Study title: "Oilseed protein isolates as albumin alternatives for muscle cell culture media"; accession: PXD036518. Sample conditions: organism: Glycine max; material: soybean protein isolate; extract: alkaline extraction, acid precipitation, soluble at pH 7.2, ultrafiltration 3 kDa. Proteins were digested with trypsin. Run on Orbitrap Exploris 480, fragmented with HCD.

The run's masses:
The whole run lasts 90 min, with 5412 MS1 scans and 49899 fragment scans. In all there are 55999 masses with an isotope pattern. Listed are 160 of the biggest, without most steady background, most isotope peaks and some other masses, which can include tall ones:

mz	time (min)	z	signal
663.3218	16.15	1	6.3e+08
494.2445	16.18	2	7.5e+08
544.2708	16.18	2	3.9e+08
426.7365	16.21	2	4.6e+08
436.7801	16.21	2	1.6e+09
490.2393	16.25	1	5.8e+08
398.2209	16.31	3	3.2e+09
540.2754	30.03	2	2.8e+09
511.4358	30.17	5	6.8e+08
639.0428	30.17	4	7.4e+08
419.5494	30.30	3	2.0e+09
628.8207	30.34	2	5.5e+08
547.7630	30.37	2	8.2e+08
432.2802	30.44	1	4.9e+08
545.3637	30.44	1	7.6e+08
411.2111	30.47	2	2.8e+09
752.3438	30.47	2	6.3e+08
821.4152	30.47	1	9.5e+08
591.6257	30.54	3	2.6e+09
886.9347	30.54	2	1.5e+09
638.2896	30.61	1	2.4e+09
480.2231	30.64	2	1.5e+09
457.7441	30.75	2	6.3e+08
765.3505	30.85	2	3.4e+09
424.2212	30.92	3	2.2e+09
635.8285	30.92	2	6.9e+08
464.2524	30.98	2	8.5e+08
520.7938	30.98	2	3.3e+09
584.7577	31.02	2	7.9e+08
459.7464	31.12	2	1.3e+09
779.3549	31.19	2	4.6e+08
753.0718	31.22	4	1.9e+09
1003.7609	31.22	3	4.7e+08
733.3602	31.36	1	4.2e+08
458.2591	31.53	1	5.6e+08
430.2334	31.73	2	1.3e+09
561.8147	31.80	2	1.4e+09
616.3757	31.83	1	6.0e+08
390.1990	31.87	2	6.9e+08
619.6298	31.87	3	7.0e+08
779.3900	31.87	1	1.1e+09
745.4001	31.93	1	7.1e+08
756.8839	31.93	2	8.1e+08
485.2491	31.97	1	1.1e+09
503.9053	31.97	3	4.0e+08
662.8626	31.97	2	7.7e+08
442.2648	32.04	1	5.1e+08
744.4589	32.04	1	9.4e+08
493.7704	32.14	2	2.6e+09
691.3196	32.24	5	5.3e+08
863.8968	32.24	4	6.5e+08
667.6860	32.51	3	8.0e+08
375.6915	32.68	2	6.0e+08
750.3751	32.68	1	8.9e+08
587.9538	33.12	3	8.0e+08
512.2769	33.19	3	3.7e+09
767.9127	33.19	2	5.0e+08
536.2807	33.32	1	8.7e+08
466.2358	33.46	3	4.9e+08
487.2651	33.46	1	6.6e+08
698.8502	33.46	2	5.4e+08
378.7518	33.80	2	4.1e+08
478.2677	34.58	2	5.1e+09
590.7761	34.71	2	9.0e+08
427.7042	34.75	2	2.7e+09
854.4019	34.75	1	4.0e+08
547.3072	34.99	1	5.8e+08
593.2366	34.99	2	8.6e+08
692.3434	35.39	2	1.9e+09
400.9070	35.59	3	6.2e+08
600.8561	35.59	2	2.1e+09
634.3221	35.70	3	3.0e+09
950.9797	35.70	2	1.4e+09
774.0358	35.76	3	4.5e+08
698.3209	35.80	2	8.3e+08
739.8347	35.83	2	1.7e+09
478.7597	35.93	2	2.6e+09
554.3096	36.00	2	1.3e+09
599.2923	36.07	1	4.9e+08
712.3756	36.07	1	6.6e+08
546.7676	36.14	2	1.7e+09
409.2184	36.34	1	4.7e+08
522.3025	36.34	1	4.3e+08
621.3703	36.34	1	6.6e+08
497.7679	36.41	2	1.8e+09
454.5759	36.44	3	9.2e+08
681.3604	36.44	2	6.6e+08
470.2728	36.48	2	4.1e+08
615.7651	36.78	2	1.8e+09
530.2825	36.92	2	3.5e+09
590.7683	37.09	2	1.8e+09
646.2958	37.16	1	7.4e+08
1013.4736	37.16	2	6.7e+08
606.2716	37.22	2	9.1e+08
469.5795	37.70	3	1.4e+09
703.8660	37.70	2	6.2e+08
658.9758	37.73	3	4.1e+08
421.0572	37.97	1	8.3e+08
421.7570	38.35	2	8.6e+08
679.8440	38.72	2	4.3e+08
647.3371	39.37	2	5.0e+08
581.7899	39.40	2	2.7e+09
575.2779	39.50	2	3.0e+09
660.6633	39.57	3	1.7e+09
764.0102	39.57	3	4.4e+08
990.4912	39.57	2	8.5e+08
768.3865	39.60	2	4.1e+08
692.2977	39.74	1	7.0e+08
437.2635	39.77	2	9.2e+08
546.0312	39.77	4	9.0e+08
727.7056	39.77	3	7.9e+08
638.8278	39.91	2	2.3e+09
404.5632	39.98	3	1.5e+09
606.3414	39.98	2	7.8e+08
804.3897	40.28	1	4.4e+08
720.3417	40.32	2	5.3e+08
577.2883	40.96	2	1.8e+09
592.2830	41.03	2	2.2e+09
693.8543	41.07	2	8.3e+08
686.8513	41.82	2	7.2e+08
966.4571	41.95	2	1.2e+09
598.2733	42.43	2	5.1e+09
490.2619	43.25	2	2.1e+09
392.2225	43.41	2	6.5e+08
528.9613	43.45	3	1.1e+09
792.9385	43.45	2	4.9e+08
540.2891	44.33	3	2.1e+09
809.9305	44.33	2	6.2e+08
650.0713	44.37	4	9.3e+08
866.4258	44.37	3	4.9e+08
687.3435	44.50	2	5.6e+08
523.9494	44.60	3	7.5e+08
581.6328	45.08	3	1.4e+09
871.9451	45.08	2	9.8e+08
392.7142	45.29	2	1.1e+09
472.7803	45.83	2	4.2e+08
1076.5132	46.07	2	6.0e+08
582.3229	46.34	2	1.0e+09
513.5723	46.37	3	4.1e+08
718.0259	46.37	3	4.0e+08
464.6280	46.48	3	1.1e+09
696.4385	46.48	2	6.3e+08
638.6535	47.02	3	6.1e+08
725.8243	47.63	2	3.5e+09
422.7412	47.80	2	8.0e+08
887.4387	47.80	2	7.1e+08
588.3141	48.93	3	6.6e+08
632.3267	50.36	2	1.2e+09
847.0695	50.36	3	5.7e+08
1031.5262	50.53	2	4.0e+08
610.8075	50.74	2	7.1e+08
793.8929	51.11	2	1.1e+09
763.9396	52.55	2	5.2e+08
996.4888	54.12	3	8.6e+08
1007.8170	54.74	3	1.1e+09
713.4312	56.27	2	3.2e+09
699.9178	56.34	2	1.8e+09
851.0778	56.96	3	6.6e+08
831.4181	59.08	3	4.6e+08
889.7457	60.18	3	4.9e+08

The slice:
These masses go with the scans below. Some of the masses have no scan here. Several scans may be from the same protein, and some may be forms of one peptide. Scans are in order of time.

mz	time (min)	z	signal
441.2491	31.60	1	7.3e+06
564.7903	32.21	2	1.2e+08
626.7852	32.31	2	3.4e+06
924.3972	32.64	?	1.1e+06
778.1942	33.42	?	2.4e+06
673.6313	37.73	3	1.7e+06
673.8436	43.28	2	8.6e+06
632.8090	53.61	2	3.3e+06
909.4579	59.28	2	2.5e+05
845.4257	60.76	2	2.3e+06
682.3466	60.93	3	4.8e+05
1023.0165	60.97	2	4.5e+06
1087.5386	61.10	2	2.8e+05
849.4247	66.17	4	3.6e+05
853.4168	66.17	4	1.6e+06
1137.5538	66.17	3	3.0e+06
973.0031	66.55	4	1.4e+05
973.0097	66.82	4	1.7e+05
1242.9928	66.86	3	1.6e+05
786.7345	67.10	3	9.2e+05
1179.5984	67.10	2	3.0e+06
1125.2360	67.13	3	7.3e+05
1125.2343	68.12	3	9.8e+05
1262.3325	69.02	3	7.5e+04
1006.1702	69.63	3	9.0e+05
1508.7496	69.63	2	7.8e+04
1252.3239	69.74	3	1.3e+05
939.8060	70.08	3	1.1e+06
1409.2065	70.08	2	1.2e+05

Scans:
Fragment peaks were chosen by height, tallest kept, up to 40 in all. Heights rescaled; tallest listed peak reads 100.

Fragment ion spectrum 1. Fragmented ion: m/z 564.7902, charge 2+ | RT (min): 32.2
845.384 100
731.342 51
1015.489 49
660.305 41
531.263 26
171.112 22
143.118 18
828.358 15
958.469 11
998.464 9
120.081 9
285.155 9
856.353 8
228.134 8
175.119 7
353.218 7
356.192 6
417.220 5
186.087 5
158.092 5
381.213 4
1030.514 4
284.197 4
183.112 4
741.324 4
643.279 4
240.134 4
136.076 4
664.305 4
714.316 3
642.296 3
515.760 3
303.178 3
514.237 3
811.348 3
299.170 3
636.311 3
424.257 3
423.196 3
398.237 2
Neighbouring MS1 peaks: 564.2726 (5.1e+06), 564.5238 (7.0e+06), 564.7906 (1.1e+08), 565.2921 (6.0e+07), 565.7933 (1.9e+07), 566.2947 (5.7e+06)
ID: IGINAENNQR (prob. 0.99)
Ion assignments: y1 175.119; y2 303.178; y3 417.220; y4 531.263; y5 660.305; y6 731.342; y7 845.384; y7 2+ 423.196; y8 958.469; y9 1015.489; b2 171.112; b3 284.197; b4 398.237; y1-NH3 158.092; y4-NH3 514.237; y5-H2O 642.296; y5-NH3 643.279; y6-NH3 714.316; y7-NH3 828.358; y9-NH3 998.464; b4-NH3 381.213; a2 143.118; int. NA 186.087; int. IN 228.134; int. GIN 285.155; int. INA 299.170; int. GINA 356.192

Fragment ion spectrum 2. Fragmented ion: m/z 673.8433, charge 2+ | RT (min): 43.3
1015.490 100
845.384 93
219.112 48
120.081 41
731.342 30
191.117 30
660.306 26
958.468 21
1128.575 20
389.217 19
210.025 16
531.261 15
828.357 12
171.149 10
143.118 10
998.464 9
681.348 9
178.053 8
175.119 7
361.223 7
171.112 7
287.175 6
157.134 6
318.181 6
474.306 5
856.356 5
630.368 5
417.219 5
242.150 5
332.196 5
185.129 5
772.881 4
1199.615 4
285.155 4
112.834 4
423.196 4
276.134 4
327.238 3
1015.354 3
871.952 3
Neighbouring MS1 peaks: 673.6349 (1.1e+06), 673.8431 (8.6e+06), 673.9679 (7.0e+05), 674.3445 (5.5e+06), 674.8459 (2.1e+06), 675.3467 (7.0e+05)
Against scan 1, the neutral mass is about 218.11 Da heavier. The peaks in common include that scan's y3, y4, y5, y6, y7, y7 2+, y8 and y9. Moved by the same mass: that scan's b2 to 389.217 (b4 here).
ID: FAIGINAENNQR (prob. 0.99)
Ion assignments: y1 175.119; y3 417.219; y4 531.261; y5 660.306; y6 731.342; y7 845.384; y7 2+ 423.196; y8 958.468; y9 1015.490; y10 1128.575; y11 1199.615; b2 219.112; b3 332.196; b4 389.217; y7-NH3 828.357; y9-NH3 998.464; a2 191.117; a4 361.223; int. IG-CO 143.118; int. AI-CO 157.134; int. IG 171.112; int. AI 185.129; int. AIG 242.150; int. GIN 285.155; Imm-F 120.081

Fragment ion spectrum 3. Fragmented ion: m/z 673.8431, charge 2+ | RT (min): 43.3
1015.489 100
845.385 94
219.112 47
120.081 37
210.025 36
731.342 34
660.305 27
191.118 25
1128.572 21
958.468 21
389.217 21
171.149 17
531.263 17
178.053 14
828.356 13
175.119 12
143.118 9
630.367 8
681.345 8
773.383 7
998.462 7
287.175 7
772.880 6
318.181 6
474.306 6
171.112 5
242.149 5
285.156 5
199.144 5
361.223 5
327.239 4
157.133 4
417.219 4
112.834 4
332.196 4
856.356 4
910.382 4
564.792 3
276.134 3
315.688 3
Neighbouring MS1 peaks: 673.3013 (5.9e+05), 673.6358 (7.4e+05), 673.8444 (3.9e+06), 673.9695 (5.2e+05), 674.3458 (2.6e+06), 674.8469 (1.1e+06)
The same precursor as scan 2 and at about the same time. Recurring here: that scan's y3, y4, y5, y6, y7, y8, y9 and y10.
ID: FAIGINAENNQR (prob. 0.99)
Ion assignments: y1 175.119; y3 417.219; y4 531.263; y5 660.305; y6 731.342; y7 845.385; y8 958.468; y9 1015.489; y10 1128.572; y10 2+ 564.792; b2 219.112; b3 332.196; b4 389.217; y7-NH3 828.356; y9-NH3 998.462; a2 191.118; a4 361.223; int. IG-CO 143.118; int. IG 171.112; int. AIG 242.149; int. GIN 285.156; Imm-F 120.081

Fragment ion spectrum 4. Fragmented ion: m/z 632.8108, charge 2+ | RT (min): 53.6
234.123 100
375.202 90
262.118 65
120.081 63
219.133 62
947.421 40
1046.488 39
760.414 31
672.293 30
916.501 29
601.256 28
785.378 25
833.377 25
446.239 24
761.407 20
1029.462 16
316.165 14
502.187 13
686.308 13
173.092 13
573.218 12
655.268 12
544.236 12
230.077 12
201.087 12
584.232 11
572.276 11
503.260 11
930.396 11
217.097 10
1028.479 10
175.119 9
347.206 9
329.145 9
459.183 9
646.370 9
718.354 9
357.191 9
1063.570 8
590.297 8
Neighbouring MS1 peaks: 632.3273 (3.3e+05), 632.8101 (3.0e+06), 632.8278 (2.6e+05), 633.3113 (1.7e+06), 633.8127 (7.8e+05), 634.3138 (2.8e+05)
ID: NFLAGSQDNVIS (prob. 0.99)
Ion assignments: y2 219.133; b2 262.118; b3 375.202; b4 446.239; b5 503.260; b6 590.297; b7 718.354; b8 833.377; b9 947.421; b10 1046.488; b3-H2O 357.191; b6-H2O 572.276; b9-NH3 930.396; b10-H2O 1028.479; b10-NH3 1029.462; a2 234.123; a3 347.206; int. DN 230.077; int. DNV 329.145; Imm-F 120.081

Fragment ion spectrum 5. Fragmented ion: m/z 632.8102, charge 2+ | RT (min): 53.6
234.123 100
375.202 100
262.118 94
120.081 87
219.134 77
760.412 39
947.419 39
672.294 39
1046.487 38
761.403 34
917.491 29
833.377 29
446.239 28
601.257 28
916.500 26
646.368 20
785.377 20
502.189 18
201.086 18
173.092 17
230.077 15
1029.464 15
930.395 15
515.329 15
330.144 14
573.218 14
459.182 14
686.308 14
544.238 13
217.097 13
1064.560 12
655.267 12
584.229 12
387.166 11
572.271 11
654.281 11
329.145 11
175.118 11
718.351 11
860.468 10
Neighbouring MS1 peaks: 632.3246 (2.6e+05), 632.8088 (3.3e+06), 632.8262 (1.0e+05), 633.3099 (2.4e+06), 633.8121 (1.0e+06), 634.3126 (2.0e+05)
Same precursor as scan 4 and at about the same time. Recurring here: scan 4's b2, b3, b4, b7, b8, b9, b10 and y2.
ID: NFLAGSQDNVIS (prob. 0.99)
Ion assignments: y2 219.134; b2 262.118; b3 375.202; b4 446.239; b7 718.351; b8 833.377; b9 947.419; b10 1046.487; b9-NH3 930.395; b10-NH3 1029.464; a2 234.123; int. DN 230.077; int. DNV 329.145; Imm-F 120.081

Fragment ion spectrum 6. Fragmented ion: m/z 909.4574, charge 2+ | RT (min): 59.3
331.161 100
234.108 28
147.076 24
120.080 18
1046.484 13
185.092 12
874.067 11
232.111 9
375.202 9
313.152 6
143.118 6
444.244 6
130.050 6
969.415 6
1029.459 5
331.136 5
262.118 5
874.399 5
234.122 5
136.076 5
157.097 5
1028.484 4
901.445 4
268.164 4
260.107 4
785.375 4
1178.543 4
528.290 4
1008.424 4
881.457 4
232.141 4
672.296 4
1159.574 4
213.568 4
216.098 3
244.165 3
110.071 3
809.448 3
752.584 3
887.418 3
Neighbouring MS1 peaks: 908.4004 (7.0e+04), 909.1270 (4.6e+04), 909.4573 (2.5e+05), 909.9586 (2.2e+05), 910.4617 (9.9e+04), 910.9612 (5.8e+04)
Compared with scan 4, the neutral mass is about 553.29 Da heavier. Shared peaks include scan 4's b2, b3 and b10.
ID: NFLAGSQDNVISQIPSQ (prob. 0.99)
Ion assignments: y1 147.076; y2 234.108; y3 331.161; y4 444.244; b2 262.118; b3 375.202; b10 1046.484; b11 1159.574; y1-NH3 130.050; y2-H2O 216.098; y3-H2O 313.152; b10-H2O 1028.484; b10-NH3 1029.459; a2 234.122; int. PS-CO 157.097; int. PS 185.092; Imm-F 120.080

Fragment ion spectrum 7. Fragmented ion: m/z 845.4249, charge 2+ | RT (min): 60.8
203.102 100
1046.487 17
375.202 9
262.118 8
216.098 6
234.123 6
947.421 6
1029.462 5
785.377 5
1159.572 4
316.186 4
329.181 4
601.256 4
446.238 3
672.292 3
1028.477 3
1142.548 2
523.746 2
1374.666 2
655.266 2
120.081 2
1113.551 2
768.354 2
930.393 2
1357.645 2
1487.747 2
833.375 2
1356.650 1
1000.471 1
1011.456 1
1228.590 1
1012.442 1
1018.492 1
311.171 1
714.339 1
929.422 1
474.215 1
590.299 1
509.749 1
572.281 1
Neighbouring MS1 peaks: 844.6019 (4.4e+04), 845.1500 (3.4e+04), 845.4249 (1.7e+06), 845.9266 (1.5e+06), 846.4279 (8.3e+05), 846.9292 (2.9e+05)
Against scan 6, the neutral mass is about 128.07 Da lighter. Recurring here: scan 6's b2, b3, b10 and b11. Moved by the same mass: scan 6's y3 to 203.102 (y2 here), y4 to 316.186 (y3 here).
ID: NFLAGSQDNVISQIPS (prob. 0.99)
Ion assignments: y2 203.102; y3 316.186; b2 262.118; b3 375.202; b4 446.238; b8 833.375; b9 947.421; b10 1046.487; b11 1159.572; b13 1374.666; b14 1487.747; b6-H2O 572.281; b9-NH3 930.393; b10-H2O 1028.477; b10-NH3 1029.462; b11-NH3 1142.548; b12-H2O 1228.590; b13-H2O 1356.650; b13-NH3 1357.645; a2 234.123; a10 1018.492; int. SQ 216.098; int. ISQ-H2O 311.171; int. ISQ 329.181; Imm-F 120.081

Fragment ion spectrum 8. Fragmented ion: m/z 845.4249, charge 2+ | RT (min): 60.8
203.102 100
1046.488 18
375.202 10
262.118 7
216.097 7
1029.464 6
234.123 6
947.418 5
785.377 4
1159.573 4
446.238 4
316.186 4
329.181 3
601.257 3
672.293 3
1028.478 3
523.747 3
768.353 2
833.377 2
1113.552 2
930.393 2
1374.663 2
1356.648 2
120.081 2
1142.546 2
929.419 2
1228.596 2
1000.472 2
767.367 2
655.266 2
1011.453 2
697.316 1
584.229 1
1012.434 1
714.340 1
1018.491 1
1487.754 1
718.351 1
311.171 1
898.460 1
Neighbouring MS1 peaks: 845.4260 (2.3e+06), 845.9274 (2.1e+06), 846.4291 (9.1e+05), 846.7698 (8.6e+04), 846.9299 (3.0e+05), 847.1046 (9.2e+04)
Same precursor as scan 7 and at about the same time. Recurring here: that scan's b8, b9, b10, b11, b13, b14, y2 and y3.
ID: NFLAGSQDNVISQIPS (prob. 0.99)
Ion assignments: y2 203.102; y3 316.186; b2 262.118; b3 375.202; b4 446.238; b7 718.351; b8 833.377; b9 947.418; b10 1046.488; b11 1159.573; b13 1374.663; b14 1487.754; b9-NH3 930.393; b10-H2O 1028.478; b10-NH3 1029.464; b11-NH3 1142.546; b12-H2O 1228.596; b13-H2O 1356.648; a2 234.123; a10 1018.491; int. SQ 216.097; int. ISQ-H2O 311.171; int. ISQ 329.181; Imm-F 120.081

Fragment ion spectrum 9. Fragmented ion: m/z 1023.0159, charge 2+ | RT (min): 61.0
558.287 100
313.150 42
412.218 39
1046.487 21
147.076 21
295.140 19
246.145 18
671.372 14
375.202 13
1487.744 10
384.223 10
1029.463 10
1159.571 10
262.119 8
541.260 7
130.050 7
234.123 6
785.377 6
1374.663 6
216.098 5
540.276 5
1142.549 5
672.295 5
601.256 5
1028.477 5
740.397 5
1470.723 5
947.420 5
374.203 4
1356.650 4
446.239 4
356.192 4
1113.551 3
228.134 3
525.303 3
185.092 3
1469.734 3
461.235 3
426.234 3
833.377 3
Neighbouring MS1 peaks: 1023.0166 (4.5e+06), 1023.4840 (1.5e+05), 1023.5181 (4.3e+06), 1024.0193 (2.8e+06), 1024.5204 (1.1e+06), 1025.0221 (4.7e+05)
Relative to scan 6, this peptide measures about 227.12 Da heavier. The peaks in common include scan 6's b2, b3, b10, b11 and y1. Shifted by that mass: scan 6's y2 to 461.235 (y4 here), y3 to 558.287 (y5 here), y4 to 671.372 (y6 here).
ID: NFLAGSQDNVISQIPSQVQ (prob. 0.99)
Ion assignments: y1 147.076; y2 246.145; y3 374.203; y4 461.235; y5 558.287; y6 671.372; b2 262.119; b3 375.202; b4 446.239; b8 833.377; b9 947.420; b10 1046.487; b11 1159.571; b13 1374.663; b14 1487.744; y1-NH3 130.050; y2-H2O 228.134; y3-H2O 356.192; y5-H2O 540.276; y5-NH3 541.260; b10-H2O 1028.477; b10-NH3 1029.463; b11-NH3 1142.549; b13-H2O 1356.650; b14-H2O 1469.734; b14-NH3 1470.723; a2 234.123; int. PS 185.092; int. SQ 216.098; int. PSQ-H2O 295.140; int. PSQ 313.150; int. PSQV 412.218; int. SQIP 426.234

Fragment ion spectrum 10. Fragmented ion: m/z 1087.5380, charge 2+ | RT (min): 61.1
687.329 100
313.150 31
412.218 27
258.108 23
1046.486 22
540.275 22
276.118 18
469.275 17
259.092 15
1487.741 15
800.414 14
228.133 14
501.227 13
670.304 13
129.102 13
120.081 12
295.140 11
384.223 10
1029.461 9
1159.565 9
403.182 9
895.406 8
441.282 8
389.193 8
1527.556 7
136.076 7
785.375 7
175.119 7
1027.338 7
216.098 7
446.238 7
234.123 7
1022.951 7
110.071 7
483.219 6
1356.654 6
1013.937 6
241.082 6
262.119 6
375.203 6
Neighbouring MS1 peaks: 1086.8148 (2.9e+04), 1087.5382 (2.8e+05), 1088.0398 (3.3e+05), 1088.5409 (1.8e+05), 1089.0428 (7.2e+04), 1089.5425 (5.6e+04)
Compared with scan 9, the neutral mass is about 129.04 Da heavier. Shared peaks include scan 9's b2, b3, b4, b10, b11 and b14. Moved by the same mass: scan 9's y1 to 276.118 (y2 here), y5 to 687.329 (y6 here), y6 to 800.414 (y7 here).
ID: NFLAGSQDNVISQIPSQVQE (prob. 0.90)
Ion assignments: y2 276.118; y6 687.329; y7 800.414; b2 262.119; b3 375.203; b4 446.238; b10 1046.486; b11 1159.565; b14 1487.741; y2-H2O 258.108; y2-NH3 259.092; y6-NH3 670.304; b10-NH3 1029.461; b13-H2O 1356.654; a2 234.123; int. SQ 216.098; int. QV 228.133; int. PSQ-H2O 295.140; int. PSQ 313.150; int. PSQV 412.218; int. PSQVQ 540.275; Imm-F 120.081

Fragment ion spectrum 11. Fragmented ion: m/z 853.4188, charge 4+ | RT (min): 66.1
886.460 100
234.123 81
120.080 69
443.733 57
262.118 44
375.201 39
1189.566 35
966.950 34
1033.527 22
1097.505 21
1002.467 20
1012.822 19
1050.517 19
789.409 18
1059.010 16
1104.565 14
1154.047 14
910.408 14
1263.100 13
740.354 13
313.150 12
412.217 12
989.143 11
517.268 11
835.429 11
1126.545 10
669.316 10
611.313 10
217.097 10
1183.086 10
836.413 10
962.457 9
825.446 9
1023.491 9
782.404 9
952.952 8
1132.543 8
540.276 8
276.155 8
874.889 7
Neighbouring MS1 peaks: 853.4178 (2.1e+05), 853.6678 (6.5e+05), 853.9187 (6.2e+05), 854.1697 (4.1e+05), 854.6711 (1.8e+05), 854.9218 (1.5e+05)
ID: NFLAGSQDNVISQIPSQVQELAFPGSAQAVEK, carrying a calcium ion in place of two protons (+37.947 Da) at an undetermined site (prob. 0.40)
Ion assignments: y2 276.155; y8 789.409; y9 886.460; y9 2+ 443.733; y10 1033.527; y10 2+ 517.268; y11 1104.565; y18 2+ 962.457; y21 2+ 1126.545; y22 2+ 1183.086; b2 262.118; b3 375.201; a2 234.123; int. PSQ 313.150; int. PSQV 412.217; int. PSQVQ 540.276; Imm-F 120.080

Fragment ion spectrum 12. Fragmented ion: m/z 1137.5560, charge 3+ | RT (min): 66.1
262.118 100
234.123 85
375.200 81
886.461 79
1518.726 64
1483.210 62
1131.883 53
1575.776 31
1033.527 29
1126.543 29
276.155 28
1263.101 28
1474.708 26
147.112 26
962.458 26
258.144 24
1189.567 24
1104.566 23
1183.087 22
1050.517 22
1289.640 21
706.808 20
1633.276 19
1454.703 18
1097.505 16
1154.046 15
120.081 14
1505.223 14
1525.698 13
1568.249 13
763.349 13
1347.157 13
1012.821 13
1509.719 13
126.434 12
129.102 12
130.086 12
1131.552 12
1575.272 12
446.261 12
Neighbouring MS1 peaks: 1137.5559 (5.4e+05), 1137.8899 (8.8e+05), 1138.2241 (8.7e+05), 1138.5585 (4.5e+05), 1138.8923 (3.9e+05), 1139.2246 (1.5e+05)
ID: unknown

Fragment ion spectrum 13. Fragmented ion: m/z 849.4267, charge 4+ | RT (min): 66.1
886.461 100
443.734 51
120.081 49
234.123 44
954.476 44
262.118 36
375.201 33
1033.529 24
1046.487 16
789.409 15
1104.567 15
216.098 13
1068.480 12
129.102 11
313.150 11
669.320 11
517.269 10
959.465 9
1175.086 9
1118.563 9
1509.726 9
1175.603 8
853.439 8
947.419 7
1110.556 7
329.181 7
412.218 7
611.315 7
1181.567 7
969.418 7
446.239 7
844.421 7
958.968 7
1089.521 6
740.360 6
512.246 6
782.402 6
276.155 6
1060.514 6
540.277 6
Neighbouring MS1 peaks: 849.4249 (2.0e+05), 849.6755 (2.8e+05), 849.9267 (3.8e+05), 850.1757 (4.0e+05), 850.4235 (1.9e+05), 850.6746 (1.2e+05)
ID: NFLAGSQDNVISQIPSQVQELAFPGSAQAVEK + a sodium ion in place of a proton (+21.982 Da) (site open) (prob. 0.40)
Ion assignments: y2 276.155; y8 789.409; y9 886.461; y9 2+ 443.734; y10 1033.529; y10 2+ 517.269; y11 1104.567; y18 2+ 954.476; y21 2+ 1118.563; b2 262.118; b3 375.201; b4 446.239; b9 947.419; b10 1046.487; y1-H2O 129.102; y14-NH3 2+ 740.360; a2 234.123; int. SQ 216.098; int. PSQ 313.150; int. ISQ 329.181; int. PSQV 412.218; int. PGSAQA 512.246; int. PSQVQ 540.277; Imm-F 120.081

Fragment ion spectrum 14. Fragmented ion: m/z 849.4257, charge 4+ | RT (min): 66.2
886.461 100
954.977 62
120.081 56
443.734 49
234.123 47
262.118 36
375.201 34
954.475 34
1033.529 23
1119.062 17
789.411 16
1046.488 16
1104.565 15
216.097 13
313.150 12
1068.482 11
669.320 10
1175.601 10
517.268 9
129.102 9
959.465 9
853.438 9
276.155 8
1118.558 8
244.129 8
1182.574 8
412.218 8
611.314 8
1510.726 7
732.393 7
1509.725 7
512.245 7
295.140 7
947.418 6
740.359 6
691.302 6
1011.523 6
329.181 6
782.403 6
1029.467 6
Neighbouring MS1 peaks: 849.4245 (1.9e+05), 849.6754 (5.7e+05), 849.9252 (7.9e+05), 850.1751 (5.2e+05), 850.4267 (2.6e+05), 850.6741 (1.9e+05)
ID: none found

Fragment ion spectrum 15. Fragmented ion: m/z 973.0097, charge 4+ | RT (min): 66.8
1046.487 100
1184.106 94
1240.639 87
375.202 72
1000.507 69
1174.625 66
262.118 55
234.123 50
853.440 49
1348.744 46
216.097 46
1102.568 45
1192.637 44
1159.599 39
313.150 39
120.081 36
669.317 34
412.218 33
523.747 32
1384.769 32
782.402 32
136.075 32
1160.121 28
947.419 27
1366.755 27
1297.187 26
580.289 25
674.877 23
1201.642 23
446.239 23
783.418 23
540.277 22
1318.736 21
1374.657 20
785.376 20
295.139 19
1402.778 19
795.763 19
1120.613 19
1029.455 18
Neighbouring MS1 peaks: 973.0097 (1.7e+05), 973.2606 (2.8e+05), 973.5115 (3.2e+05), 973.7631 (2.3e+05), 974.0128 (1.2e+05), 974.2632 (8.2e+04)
ID: NFLAGSQDNVISQIPSQVQELAFPGSAQAVEK(hex)LLK (prob. 0.35)
Ion assignments: y12 1402.778; y21 2+ 1201.642; b2 262.118; b3 375.202; b4 446.239; b9 947.419; b10 1046.487; b13 1374.657; y12-H2O 1384.769; y21-H2O 2+ 1192.637; b10-NH3 1029.455; a2 234.123; int. AGS 216.097; int. PSQ-H2O 295.139; int. PSQ 313.150; int. PSQV 412.218; int. PSQVQ 540.277; int. PSQVQE 669.317; Imm-F 120.081

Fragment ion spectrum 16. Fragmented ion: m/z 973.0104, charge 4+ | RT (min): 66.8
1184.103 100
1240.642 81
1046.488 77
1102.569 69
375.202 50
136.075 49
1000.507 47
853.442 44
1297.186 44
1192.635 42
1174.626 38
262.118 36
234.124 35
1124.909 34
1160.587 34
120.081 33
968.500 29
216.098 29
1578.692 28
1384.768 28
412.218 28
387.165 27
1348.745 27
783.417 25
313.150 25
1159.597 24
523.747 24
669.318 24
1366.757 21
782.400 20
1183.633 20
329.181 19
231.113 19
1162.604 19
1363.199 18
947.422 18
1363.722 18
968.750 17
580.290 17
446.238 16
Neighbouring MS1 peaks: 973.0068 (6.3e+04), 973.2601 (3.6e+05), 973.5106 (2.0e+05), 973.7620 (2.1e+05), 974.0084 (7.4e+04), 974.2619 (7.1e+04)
ID: NFLAGSQDNVISQIPSQVQELAFPGSAQAVEKLLK(hex) (prob. 0.20); NFLAGSQDNVISQIPSQVQELAFPGSAQAVEK(hex)LLK (prob. 0.20)
Localization is not certain.
Ion assignments (first sequence): b2 262.118; b3 375.202; b4 446.238; b9 947.422; b10 1046.488; y12-H2O 1384.768; y21-H2O 2+ 1192.635; a2 234.124; precursor-H2O 4+ 968.500; precursor-NH3 4+ 968.750; int. AGS 216.098; int. PSQ 313.150; int. ISQ 329.181; int. PSQV 412.218; int. PSQVQE 669.318; Imm-F 120.081

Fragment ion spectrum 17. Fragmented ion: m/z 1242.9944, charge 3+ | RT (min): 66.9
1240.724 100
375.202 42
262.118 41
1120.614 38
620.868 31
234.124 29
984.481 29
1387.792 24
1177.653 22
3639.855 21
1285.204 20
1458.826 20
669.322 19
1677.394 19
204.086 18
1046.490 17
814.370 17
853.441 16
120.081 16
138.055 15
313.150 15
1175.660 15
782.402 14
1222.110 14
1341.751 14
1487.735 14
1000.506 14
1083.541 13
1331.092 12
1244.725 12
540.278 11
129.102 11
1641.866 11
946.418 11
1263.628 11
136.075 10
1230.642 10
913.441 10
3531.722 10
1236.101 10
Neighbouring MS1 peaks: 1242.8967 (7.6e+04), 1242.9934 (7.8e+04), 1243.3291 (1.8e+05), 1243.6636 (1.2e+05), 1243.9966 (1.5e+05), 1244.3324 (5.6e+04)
Relative to scan 10, this peptide measures about 1552.90 Da heavier. Recurring here: scan 10's b2, b3, b10 and b14.
ID: NFLAGSQDNVISQIPSQVQELAFPGSAQAVEKLLK (prob. 0.60)
Ion assignments: y12 1240.724; y12 2+ 620.868; y13 1387.792; y14 1458.826; y21 2+ 1120.614; b2 262.118; b3 375.202; b10 1046.490; b14 1487.735; y1-H2O 129.102; a2 234.124; int. PSQ 313.150; int. PSQVQ 540.278; int. PSQVQE 669.322; Imm-F 120.081

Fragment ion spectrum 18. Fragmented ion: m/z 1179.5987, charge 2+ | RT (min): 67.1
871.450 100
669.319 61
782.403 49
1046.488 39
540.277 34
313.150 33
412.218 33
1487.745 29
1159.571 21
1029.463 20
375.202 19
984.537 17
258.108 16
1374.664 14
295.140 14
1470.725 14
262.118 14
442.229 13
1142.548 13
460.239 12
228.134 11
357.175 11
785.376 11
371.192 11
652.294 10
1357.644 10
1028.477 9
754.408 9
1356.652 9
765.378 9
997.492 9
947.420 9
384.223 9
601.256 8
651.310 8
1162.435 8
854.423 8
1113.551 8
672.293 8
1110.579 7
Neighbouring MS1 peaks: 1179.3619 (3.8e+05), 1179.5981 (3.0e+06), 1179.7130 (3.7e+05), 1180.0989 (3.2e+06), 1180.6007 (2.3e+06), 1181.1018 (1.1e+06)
Against scan 10, the neutral mass is about 184.12 Da heavier. Recurring here: scan 10's b2, b3, b10, b11 and b14. Shifted by that mass: that scan's y2 to 460.239 (y4 here), y6 to 871.450 (y8 here), y7 to 984.537 (y9 here).
ID: NFLAGSQDNVISQIPSQVQELA (prob. 0.90)
Ion assignments: y4 460.239; y8 871.450; y9 984.537; b2 262.118; b3 375.202; b9 947.420; b10 1046.488; b11 1159.571; b13 1374.664; b14 1487.745; y4-H2O 442.229; y8-NH3 854.423; b10-H2O 1028.477; b10-NH3 1029.463; b11-NH3 1142.548; b13-H2O 1356.652; b13-NH3 1357.644; b14-NH3 1470.725; int. QV 228.134; int. QE 258.108; int. PSQ-H2O 295.140; int. PSQ 313.150; int. VQE 357.175; int. QEL 371.192; int. PSQV 412.218; int. PSQVQ 540.277; int. PSQVQE 669.319

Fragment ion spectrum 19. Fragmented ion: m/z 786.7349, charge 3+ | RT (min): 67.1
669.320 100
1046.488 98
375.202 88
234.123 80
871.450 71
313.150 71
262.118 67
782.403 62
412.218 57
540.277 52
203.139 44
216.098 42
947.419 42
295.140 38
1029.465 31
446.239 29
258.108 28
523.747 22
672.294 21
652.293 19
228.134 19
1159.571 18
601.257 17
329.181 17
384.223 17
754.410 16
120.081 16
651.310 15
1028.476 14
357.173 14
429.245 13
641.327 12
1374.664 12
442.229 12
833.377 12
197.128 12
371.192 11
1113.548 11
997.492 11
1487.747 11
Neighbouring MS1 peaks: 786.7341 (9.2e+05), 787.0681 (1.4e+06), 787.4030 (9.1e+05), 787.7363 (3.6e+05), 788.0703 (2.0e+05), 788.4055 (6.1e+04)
The same neutral mass as scan 18, at another charge and at about the same time. Recurring here: that scan's b2, b3, b9, b10, b11, b13, b14 and y8.
ID: NFLAGSQDNVISQIPSQVQELA (prob. 0.90)
Ion assignments: y2 203.139; y8 871.450; b2 262.118; b3 375.202; b4 446.239; b8 833.377; b9 947.419; b10 1046.488; b11 1159.571; b13 1374.664; b14 1487.747; y4-H2O 442.229; b10-H2O 1028.476; b10-NH3 1029.465; a2 234.123; int. SQ 216.098; int. QV 228.134; int. QE 258.108; int. PSQ-H2O 295.140; int. PSQ 313.150; int. ISQ 329.181; int. QEL 371.192; int. PSQV 412.218; int. PSQVQ 540.277; int. PSQVQE 669.320; Imm-F 120.081

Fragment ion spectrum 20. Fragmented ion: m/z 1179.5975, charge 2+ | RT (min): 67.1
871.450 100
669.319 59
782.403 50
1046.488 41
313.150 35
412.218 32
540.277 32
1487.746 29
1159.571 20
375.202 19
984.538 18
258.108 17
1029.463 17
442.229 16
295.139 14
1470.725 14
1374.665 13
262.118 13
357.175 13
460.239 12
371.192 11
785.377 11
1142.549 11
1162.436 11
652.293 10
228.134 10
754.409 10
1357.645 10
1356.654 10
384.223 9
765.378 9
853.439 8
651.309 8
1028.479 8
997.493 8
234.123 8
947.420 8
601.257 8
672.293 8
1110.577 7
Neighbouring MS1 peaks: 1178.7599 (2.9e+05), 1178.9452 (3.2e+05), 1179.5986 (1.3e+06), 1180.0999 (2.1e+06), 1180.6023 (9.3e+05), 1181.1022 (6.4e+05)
The same precursor as scan 18 and at about the same time. Shared peaks include that scan's b9, b10, b11, b13, b14, y4, y8 and y9.
ID: NFLAGSQDNVISQIPSQVQELA (prob. 0.90)
Ion assignments: y4 460.239; y8 871.450; y9 984.538; b2 262.118; b3 375.202; b9 947.420; b10 1046.488; b11 1159.571; b13 1374.665; b14 1487.746; y4-H2O 442.229; y8-H2O 853.439; b10-H2O 1028.479; b10-NH3 1029.463; b11-NH3 1142.549; b13-H2O 1356.654; b13-NH3 1357.645; b14-NH3 1470.725; a2 234.123; int. QV 228.134; int. QE 258.108; int. PSQ-H2O 295.139; int. PSQ 313.150; int. VQE 357.175; int. QEL 371.192; int. PSQV 412.218; int. PSQVQ 540.277; int. PSQVQE 669.319

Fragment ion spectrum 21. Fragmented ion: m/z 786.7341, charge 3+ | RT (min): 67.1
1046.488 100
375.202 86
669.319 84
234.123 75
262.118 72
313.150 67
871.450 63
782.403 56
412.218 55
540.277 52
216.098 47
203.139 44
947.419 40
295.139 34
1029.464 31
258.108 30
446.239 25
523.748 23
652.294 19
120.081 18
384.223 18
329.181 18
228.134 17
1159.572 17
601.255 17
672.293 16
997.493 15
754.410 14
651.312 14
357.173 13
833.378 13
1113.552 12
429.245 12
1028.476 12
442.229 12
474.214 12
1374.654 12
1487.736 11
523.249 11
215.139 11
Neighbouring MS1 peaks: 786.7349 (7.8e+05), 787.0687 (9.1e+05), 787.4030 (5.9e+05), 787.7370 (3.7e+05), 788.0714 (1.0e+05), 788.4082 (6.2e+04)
The same neutral mass as scan 20, at another charge and at about the same time. Recurring here: that scan's b2, b3, b9, b10, b11, b13, b14 and y8.
ID: NFLAGSQDNVISQIPSQVQELA (prob. 0.90)
Ion assignments: y2 203.139; y8 871.450; b2 262.118; b3 375.202; b4 446.239; b8 833.378; b9 947.419; b10 1046.488; b11 1159.572; b13 1374.654; b14 1487.736; y4-H2O 442.229; b10-H2O 1028.476; b10-NH3 1029.464; a2 234.123; int. SQ 216.098; int. QV 228.134; int. QE 258.108; int. PSQ-H2O 295.139; int. PSQ 313.150; int. ISQ 329.181; int. PSQV 412.218; int. PSQVQ 540.277; int. PSQVQE 669.319; Imm-F 120.081

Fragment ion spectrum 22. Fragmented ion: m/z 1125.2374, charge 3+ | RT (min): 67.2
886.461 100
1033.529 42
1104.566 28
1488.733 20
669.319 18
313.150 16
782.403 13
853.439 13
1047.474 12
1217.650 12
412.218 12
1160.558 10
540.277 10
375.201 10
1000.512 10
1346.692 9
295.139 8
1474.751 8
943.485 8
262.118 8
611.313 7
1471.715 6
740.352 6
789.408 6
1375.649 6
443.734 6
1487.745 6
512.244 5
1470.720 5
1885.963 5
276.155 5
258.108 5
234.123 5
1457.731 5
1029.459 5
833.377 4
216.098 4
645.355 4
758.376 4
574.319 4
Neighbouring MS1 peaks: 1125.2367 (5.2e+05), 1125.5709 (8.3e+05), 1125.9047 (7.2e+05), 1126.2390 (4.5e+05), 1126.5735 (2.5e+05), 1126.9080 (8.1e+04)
Compared with scan 19, this peptide measures about 1015.51 Da heavier. Shared peaks include scan 19's b2, b3 and b8.
ID: NFLAGSQDN(deam)VISQIPSQVQELAFPGSAQAVEK (prob. 0.95)
Ion assignments: y2 276.155; y5 574.319; y6 645.355; y8 789.408; y9 886.461; y9 2+ 443.734; y10 1033.529; y11 1104.566; y12 1217.650; y13 1346.692; y14 1474.751; y18 1885.963; y18 2+ 943.485; b2 262.118; b3 375.201; b8 833.377; b10 1047.474; b11 1160.558; b13 1375.649; b14 1488.733; y14-NH3 1457.731; b10-H2O 1029.459; b14-H2O 1470.720; b14-NH3 1471.715; a2 234.123; int. SQ 216.098; int. QE 258.108; int. PSQ-H2O 295.139; int. PSQ 313.150; int. PSQV 412.218; int. PGSAQA 512.244; int. PSQVQ 540.277; int. PSQVQE 669.319

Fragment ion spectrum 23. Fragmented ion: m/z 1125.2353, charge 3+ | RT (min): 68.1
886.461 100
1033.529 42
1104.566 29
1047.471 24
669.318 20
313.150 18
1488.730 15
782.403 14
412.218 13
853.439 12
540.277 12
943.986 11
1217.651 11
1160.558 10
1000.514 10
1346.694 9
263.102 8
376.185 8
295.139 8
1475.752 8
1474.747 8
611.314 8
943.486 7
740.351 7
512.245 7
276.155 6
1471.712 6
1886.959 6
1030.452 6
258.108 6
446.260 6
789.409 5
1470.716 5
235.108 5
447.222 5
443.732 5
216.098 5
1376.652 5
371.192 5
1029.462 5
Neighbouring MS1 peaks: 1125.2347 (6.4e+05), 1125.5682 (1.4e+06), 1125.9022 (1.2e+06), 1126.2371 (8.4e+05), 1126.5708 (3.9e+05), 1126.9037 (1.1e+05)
Same precursor as scan 22. A modification may sit on another residue here, which would move the fragments between the two sites. Shared peaks include scan 22's y9, y9 2+, y10, y11, y12, y13, y14 and y18 2+.
ID: N(deam)FLAGSQDNVISQIPSQVQELAFPGSAQAVEK (prob. 0.90)
Ion assignments: y2 276.155; y4 446.260; y8 789.409; y9 886.461; y9 2+ 443.732; y10 1033.529; y11 1104.566; y12 1217.651; y13 1346.694; y14 1474.747; y18 2+ 943.486; b2 263.102; b3 376.185; b4 447.222; b10 1047.471; b11 1160.558; b14 1488.730; b10-H2O 1029.462; b10-NH3 1030.452; b14-H2O 1470.716; b14-NH3 1471.712; a2 235.108; int. SQ 216.098; int. QE 258.108; int. PSQ-H2O 295.139; int. PSQ 313.150; int. QEL 371.192; int. PSQV 412.218; int. PGSAQA 512.245; int. PSQVQ 540.277; int. PSQVQE 669.318; y18 2+ iso1 943.986; y14 iso1 1475.752

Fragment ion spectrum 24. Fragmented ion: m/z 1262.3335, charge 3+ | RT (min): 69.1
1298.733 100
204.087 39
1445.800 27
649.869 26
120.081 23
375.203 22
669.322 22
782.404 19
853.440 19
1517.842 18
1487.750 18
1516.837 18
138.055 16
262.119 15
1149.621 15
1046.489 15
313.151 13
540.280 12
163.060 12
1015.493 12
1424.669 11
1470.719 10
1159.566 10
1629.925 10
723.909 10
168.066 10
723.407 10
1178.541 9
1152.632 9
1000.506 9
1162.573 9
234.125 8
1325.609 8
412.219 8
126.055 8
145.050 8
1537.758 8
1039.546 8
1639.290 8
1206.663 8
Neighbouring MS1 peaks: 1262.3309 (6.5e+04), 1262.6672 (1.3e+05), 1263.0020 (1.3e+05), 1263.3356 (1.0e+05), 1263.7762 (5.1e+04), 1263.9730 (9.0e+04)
ID: NFLAGSQDNVISQIPSQVQELAFPGSAQAVEK(cm)LLK (prob. 0.30)
Ion assignments: y12 1298.733; y12 2+ 649.869; y13 1445.800; y13 2+ 723.407; y14 1516.837; y15 1629.925; y21 2+ 1149.621; b2 262.119; b3 375.203; b10 1046.489; b11 1159.566; b14 1487.750; b14-NH3 1470.719; a2 234.125; int. PSQ 313.151; int. PSQV 412.219; int. PSQVQ 540.280; int. PSQVQE 669.322; Imm-F 120.081; y13 2+ iso1 723.909; y14 iso1 1517.842

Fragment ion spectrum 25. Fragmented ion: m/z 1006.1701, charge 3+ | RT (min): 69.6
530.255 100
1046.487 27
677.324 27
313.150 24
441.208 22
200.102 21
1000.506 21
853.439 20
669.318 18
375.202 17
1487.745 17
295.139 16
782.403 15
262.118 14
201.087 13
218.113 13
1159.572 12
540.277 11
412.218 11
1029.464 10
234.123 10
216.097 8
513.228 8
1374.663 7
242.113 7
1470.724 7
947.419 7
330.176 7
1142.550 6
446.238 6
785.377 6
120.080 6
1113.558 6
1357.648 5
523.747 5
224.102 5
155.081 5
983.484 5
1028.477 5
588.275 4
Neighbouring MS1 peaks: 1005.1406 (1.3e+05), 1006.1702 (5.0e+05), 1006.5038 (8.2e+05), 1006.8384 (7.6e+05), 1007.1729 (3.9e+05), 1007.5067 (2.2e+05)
Compared with scan 19, the neutral mass is about 658.31 Da heavier. Recurring here: scan 19's b2, b3, b4, b9, b10, b11, b13 and b14.
ID: NFLAGSQDNVISQIPSQVQELAFPGSAQA (prob. 0.90)
Ion assignments: y2 218.113; y6 530.255; y7 677.324; b2 262.118; b3 375.202; b4 446.238; b9 947.419; b10 1046.487; b11 1159.572; b13 1374.663; b14 1487.745; y2-H2O 200.102; y2-NH3 201.087; y6-NH3 513.228; b10-H2O 1028.477; b10-NH3 1029.464; b11-NH3 1142.550; b14-NH3 1470.724; a2 234.123; int. PG 155.081; int. SQ 216.097; int. PGS-H2O 224.102; int. PGS 242.113; int. PSQ-H2O 295.139; int. PSQ 313.150; int. PSQV 412.218; int. PGSAQ 441.208; int. PSQVQ 540.277; int. PSQVQE 669.318; Imm-F 120.080

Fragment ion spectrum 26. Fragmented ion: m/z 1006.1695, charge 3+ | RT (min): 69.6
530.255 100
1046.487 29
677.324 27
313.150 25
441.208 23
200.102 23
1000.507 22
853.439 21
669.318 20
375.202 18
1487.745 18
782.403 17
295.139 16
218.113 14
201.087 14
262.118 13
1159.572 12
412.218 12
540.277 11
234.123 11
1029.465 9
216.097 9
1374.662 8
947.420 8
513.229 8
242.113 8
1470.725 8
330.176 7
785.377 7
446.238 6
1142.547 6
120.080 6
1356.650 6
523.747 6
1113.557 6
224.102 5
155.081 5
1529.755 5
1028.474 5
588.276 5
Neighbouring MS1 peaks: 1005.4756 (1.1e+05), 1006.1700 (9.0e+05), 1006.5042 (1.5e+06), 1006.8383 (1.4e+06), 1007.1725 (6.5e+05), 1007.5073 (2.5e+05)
The same precursor as scan 25 and at about the same time. Shared peaks include scan 25's b9, b10, b11, b13, b14, y2, y6 and y7.
ID: NFLAGSQDNVISQIPSQVQELAFPGSAQA (prob. 0.90)
Ion assignments: y2 218.113; y6 530.255; y7 677.324; y15 1529.755; b2 262.118; b3 375.202; b4 446.238; b9 947.420; b10 1046.487; b11 1159.572; b13 1374.662; b14 1487.745; y2-H2O 200.102; y2-NH3 201.087; y6-NH3 513.229; b10-H2O 1028.474; b10-NH3 1029.465; b11-NH3 1142.547; b13-H2O 1356.650; b14-NH3 1470.725; a2 234.123; int. PG 155.081; int. SQ 216.097; int. PGS-H2O 224.102; int. PGS 242.113; int. PSQ-H2O 295.139; int. PSQ 313.150; int. PSQV 412.218; int. PGSAQ 441.208; int. PSQVQ 540.277; int. PSQVQE 669.318; Imm-F 120.080

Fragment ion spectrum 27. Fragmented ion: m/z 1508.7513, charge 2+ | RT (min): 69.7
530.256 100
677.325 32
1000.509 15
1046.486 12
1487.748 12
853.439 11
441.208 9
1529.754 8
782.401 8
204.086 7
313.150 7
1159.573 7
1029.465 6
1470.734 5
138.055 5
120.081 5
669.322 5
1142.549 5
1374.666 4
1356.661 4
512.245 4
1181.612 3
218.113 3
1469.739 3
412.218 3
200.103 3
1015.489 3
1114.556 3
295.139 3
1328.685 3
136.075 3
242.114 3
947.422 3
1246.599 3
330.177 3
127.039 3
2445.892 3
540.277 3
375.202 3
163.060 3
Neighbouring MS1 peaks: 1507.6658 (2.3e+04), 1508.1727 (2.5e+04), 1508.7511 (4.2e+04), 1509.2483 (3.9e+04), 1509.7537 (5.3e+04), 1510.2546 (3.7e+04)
Same neutral mass as scan 25, at another charge and at about the same time. The peaks in common include scan 25's b9, b10, b11, b13, b14, y2, y6 and y7.
ID: NFLAGSQDNVISQIPSQVQELAFPGSAQA (prob. 0.90)
Ion assignments: y2 218.113; y6 530.256; y7 677.325; y15 1529.754; b3 375.202; b9 947.422; b10 1046.486; b11 1159.573; b12 1246.599; b13 1374.666; b14 1487.748; y2-H2O 200.103; y6-H2O 512.245; b10-NH3 1029.465; b11-NH3 1142.549; b13-H2O 1356.661; b14-H2O 1469.739; int. PGS 242.114; int. PSQ-H2O 295.139; int. PSQ 313.150; int. PSQV 412.218; int. PGSAQ 441.208; int. PSQVQ 540.277; int. PSQVQE 669.322; Imm-F 120.081; b14-H2O iso1 1470.734

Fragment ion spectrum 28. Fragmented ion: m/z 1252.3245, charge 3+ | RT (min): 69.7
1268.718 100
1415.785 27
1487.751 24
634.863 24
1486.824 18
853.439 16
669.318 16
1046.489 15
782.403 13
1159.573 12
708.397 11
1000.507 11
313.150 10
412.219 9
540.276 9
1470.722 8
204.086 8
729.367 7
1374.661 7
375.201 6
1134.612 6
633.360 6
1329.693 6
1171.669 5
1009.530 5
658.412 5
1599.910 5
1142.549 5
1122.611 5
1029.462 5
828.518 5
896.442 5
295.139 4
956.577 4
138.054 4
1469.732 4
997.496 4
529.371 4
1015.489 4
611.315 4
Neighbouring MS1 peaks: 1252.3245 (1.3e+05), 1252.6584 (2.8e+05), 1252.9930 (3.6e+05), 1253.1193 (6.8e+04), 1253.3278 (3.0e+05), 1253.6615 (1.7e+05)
ID: NFLAGSQDNVISQIPSQVQELAFPGSAQAVEK(fo)LLK (prob. 0.40)
Ion assignments: y4 529.371; y5 658.412; y7 828.518; y8 956.577; y11 1171.669; y12 1268.718; y12 2+ 634.863; y13 1415.785; y13 2+ 708.397; y14 1486.824; y15 1599.910; y21 2+ 1134.612; b3 375.201; b10 1046.489; b11 1159.573; b13 1374.661; b14 1487.751; b10-NH3 1029.462; b11-NH3 1142.549; b14-H2O 1469.732; b14-NH3 1470.722; int. PSQ-H2O 295.139; int. PSQ 313.150; int. PSQV 412.219; int. PSQVQ 540.276; int. PSQVQE 669.318

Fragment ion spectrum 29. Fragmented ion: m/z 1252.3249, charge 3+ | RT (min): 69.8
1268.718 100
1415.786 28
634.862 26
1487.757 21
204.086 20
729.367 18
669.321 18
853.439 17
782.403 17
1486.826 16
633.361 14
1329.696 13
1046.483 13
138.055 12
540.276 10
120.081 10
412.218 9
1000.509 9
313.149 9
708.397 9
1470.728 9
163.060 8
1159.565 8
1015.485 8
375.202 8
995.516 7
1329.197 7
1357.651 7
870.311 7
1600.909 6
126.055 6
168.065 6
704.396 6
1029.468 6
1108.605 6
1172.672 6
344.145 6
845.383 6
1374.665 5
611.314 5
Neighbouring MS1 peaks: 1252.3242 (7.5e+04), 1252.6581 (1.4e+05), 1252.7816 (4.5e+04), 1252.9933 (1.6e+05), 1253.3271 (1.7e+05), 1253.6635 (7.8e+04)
ID: NFLAGSQDNVISQIPSQVQELAFPGSAQAVEK(fo)LLK (prob. 0.30); NFLAGSQDNVISQIPSQVQELAFPGSAQAVEKLLK(fo) (prob. 0.05)
Localization is not certain.
Ion assignments (first sequence): y12 1268.718; y12 2+ 634.862; y13 1415.786; y13 2+ 708.397; y14 1486.826; b3 375.202; b10 1046.483; b11 1159.565; b13 1374.665; b14 1487.757; b10-NH3 1029.468; b14-NH3 1470.728; int. PSQ 313.149; int. PSQV 412.218; int. PSQVQ 540.276; int. PSQVQE 669.321; Imm-F 120.081

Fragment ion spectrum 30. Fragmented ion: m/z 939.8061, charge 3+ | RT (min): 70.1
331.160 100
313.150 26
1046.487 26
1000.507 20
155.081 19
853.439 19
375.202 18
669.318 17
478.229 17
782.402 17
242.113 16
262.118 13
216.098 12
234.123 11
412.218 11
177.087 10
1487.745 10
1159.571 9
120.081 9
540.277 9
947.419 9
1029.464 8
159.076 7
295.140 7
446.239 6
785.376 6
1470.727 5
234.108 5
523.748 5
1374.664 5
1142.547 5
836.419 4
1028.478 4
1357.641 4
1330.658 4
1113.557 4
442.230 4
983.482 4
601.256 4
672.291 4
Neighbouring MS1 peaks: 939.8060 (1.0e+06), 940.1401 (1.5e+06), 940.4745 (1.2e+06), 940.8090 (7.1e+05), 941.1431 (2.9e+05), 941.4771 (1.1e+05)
Compared with scan 26, the neutral mass is about 199.09 Da lighter. The peaks in common include scan 26's b2, b3, b4, b9, b10, b11, b13 and b14. Shifted by that mass: scan 26's y6 to 331.160 (y4 here), y7 to 478.229 (y5 here), y15 to 1330.658 (y13 here).
ID: NFLAGSQDNVISQIPSQVQELAFPGSA (prob. 0.90)
Ion assignments: y2 177.087; y3 234.108; y4 331.160; y5 478.229; y13 1330.658; b2 262.118; b3 375.202; b4 446.239; b9 947.419; b10 1046.487; b11 1159.571; b13 1374.664; b14 1487.745; y2-H2O 159.076; y3-H2O 216.098; y4-H2O 313.150; y10-H2O 1000.507; b10-H2O 1028.478; b10-NH3 1029.464; b11-NH3 1142.547; b13-NH3 1357.641; b14-NH3 1470.727; a2 234.123; int. PG 155.081; int. PGS 242.113; int. PSQV 412.218; int. DNVI 442.230; int. PSQVQ 540.277; int. PSQVQE 669.318; Imm-F 120.081

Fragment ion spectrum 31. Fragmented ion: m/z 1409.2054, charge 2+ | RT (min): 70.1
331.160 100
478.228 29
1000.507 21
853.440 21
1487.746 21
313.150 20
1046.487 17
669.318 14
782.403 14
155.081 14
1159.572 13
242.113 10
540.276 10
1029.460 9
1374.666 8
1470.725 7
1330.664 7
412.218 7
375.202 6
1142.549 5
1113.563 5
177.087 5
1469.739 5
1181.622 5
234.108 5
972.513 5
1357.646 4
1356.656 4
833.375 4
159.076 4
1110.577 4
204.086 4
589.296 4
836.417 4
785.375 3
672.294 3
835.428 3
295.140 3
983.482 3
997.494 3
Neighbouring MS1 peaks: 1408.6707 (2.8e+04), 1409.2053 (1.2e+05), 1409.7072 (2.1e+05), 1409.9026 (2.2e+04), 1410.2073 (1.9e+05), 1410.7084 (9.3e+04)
The same neutral mass as scan 30, at another charge and at about the same time. Shared peaks include scan 30's b11, b13, b14, y2, y3, y4, y5 and y13.
ID: NFLAGSQDNVISQIPSQVQELAFPGSA (prob. 0.90)
Ion assignments: y2 177.087; y3 234.108; y4 331.160; y5 478.228; y13 1330.664; b3 375.202; b8 833.375; b10 1046.487; b11 1159.572; b13 1374.666; b14 1487.746; y2-H2O 159.076; y4-H2O 313.150; y10-H2O 1000.507; b10-NH3 1029.460; b11-NH3 1142.549; b13-H2O 1356.656; b13-NH3 1357.646; b14-H2O 1469.739; b14-NH3 1470.725; int. PG 155.081; int. PGS 242.113; int. PSQV 412.218; int. PSQVQ 540.276; int. PSQVQE 669.318

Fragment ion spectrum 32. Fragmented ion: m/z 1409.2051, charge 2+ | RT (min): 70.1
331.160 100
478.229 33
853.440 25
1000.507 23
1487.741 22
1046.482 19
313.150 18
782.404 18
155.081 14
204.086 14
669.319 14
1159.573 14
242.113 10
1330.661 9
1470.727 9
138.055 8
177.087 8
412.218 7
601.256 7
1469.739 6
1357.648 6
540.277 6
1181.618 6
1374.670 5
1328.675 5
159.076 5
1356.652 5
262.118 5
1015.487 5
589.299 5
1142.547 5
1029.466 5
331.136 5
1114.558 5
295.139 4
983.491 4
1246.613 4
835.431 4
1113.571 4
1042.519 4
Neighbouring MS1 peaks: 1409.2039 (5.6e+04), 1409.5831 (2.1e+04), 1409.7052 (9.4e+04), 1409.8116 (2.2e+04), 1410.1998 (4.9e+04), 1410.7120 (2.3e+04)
Same precursor as scan 31 and at about the same time. The peaks in common include scan 31's b10, b11, b13, b14, y2, y4, y5 and y13.
ID: NFLAGSQDNVISQIPSQVQELAFPGSA (prob. 0.90)
Ion assignments: y2 177.087; y4 331.160; y5 478.229; y13 1330.661; b2 262.118; b10 1046.482; b11 1159.573; b12 1246.613; b13 1374.670; b14 1487.741; y2-H2O 159.076; y4-H2O 313.150; y10-H2O 1000.507; b10-NH3 1029.466; b11-NH3 1142.547; b13-H2O 1356.652; b13-NH3 1357.648; b14-H2O 1469.739; b14-NH3 1470.727; int. PG 155.081; int. PGS 242.113; int. PSQV 412.218; int. PSQVQ 540.277; int. PSQVQE 669.319

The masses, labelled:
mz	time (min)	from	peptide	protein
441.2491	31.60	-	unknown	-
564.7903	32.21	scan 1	IGINAENNQR	CG-3
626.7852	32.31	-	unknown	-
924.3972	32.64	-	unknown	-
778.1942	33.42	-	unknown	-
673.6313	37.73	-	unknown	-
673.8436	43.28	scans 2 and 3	FAIGINAENNQR	CG-3
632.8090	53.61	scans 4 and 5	NFLAGSQDNVIS	CG-3
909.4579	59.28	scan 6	NFLAGSQDNVISQIPSQ	CG-3
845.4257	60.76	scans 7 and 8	NFLAGSQDNVISQIPS	CG-3
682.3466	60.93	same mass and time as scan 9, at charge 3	NFLAGSQDNVISQIPSQVQ	CG-3
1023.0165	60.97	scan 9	NFLAGSQDNVISQIPSQVQ	CG-3
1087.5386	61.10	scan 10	NFLAGSQDNVISQIPSQVQE	CG-3
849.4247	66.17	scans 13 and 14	NFLAGSQDNVISQIPSQVQELAFPGSAQAVEK plus a sodium ion in place of a proton (+21.982 Da), site not determined (only a guess)	CG-3, if the peptide is right
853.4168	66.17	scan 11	NFLAGSQDNVISQIPSQVQELAFPGSAQAVEK plus a calcium ion in place of two protons (+37.947 Da), site not determined (only a guess)	CG-3, if the peptide is right
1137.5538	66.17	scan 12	unknown	-
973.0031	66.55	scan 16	NFLAGSQDNVISQIPSQVQELAFPGSAQAVEKLLK(hex) (only a guess)	CG-3, if the peptide is right
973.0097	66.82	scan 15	NFLAGSQDNVISQIPSQVQELAFPGSAQAVEK(hex)LLK (only a guess)	CG-3, if the peptide is right
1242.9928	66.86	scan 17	NFLAGSQDNVISQIPSQVQELAFPGSAQAVEKLLK (uncertain)	CG-3, if the peptide is right
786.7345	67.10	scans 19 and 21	NFLAGSQDNVISQIPSQVQELA	CG-3
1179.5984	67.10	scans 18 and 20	NFLAGSQDNVISQIPSQVQELA	CG-3
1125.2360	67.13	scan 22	NFLAGSQDN(deam)VISQIPSQVQELAFPGSAQAVEK	CG-3
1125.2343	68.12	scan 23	N(deam)FLAGSQDNVISQIPSQVQELAFPGSAQAVEK	CG-3
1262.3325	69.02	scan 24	NFLAGSQDNVISQIPSQVQELAFPGSAQAVEK(cm)LLK (only a guess)	CG-3, if the peptide is right
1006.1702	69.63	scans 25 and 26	NFLAGSQDNVISQIPSQVQELAFPGSAQA	CG-3
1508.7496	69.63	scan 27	NFLAGSQDNVISQIPSQVQELAFPGSAQA	CG-3
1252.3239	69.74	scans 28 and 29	NFLAGSQDNVISQIPSQVQELAFPGSAQAVEK(fo)LLK (only a guess)	CG-3, if the peptide is right
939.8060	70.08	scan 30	NFLAGSQDNVISQIPSQVQELAFPGSA	CG-3
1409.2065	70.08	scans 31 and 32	NFLAGSQDNVISQIPSQVQELAFPGSA	CG-3

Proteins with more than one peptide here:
- Scans 1, 2, 3, 4, 5, 6, 7, 8, 9, 10, 18, 19, 20, 21, 22, 23, 25, 26, 27, 30, 31 and 32: 11 peptides of Beta-conglycinin alpha subunit 1 (CG-3, P0DO16). These scans cover residues 525-568 of its 605 residues. Scans 11, 13, 15, 16, 17, 24, 28 and 29 may belong here too.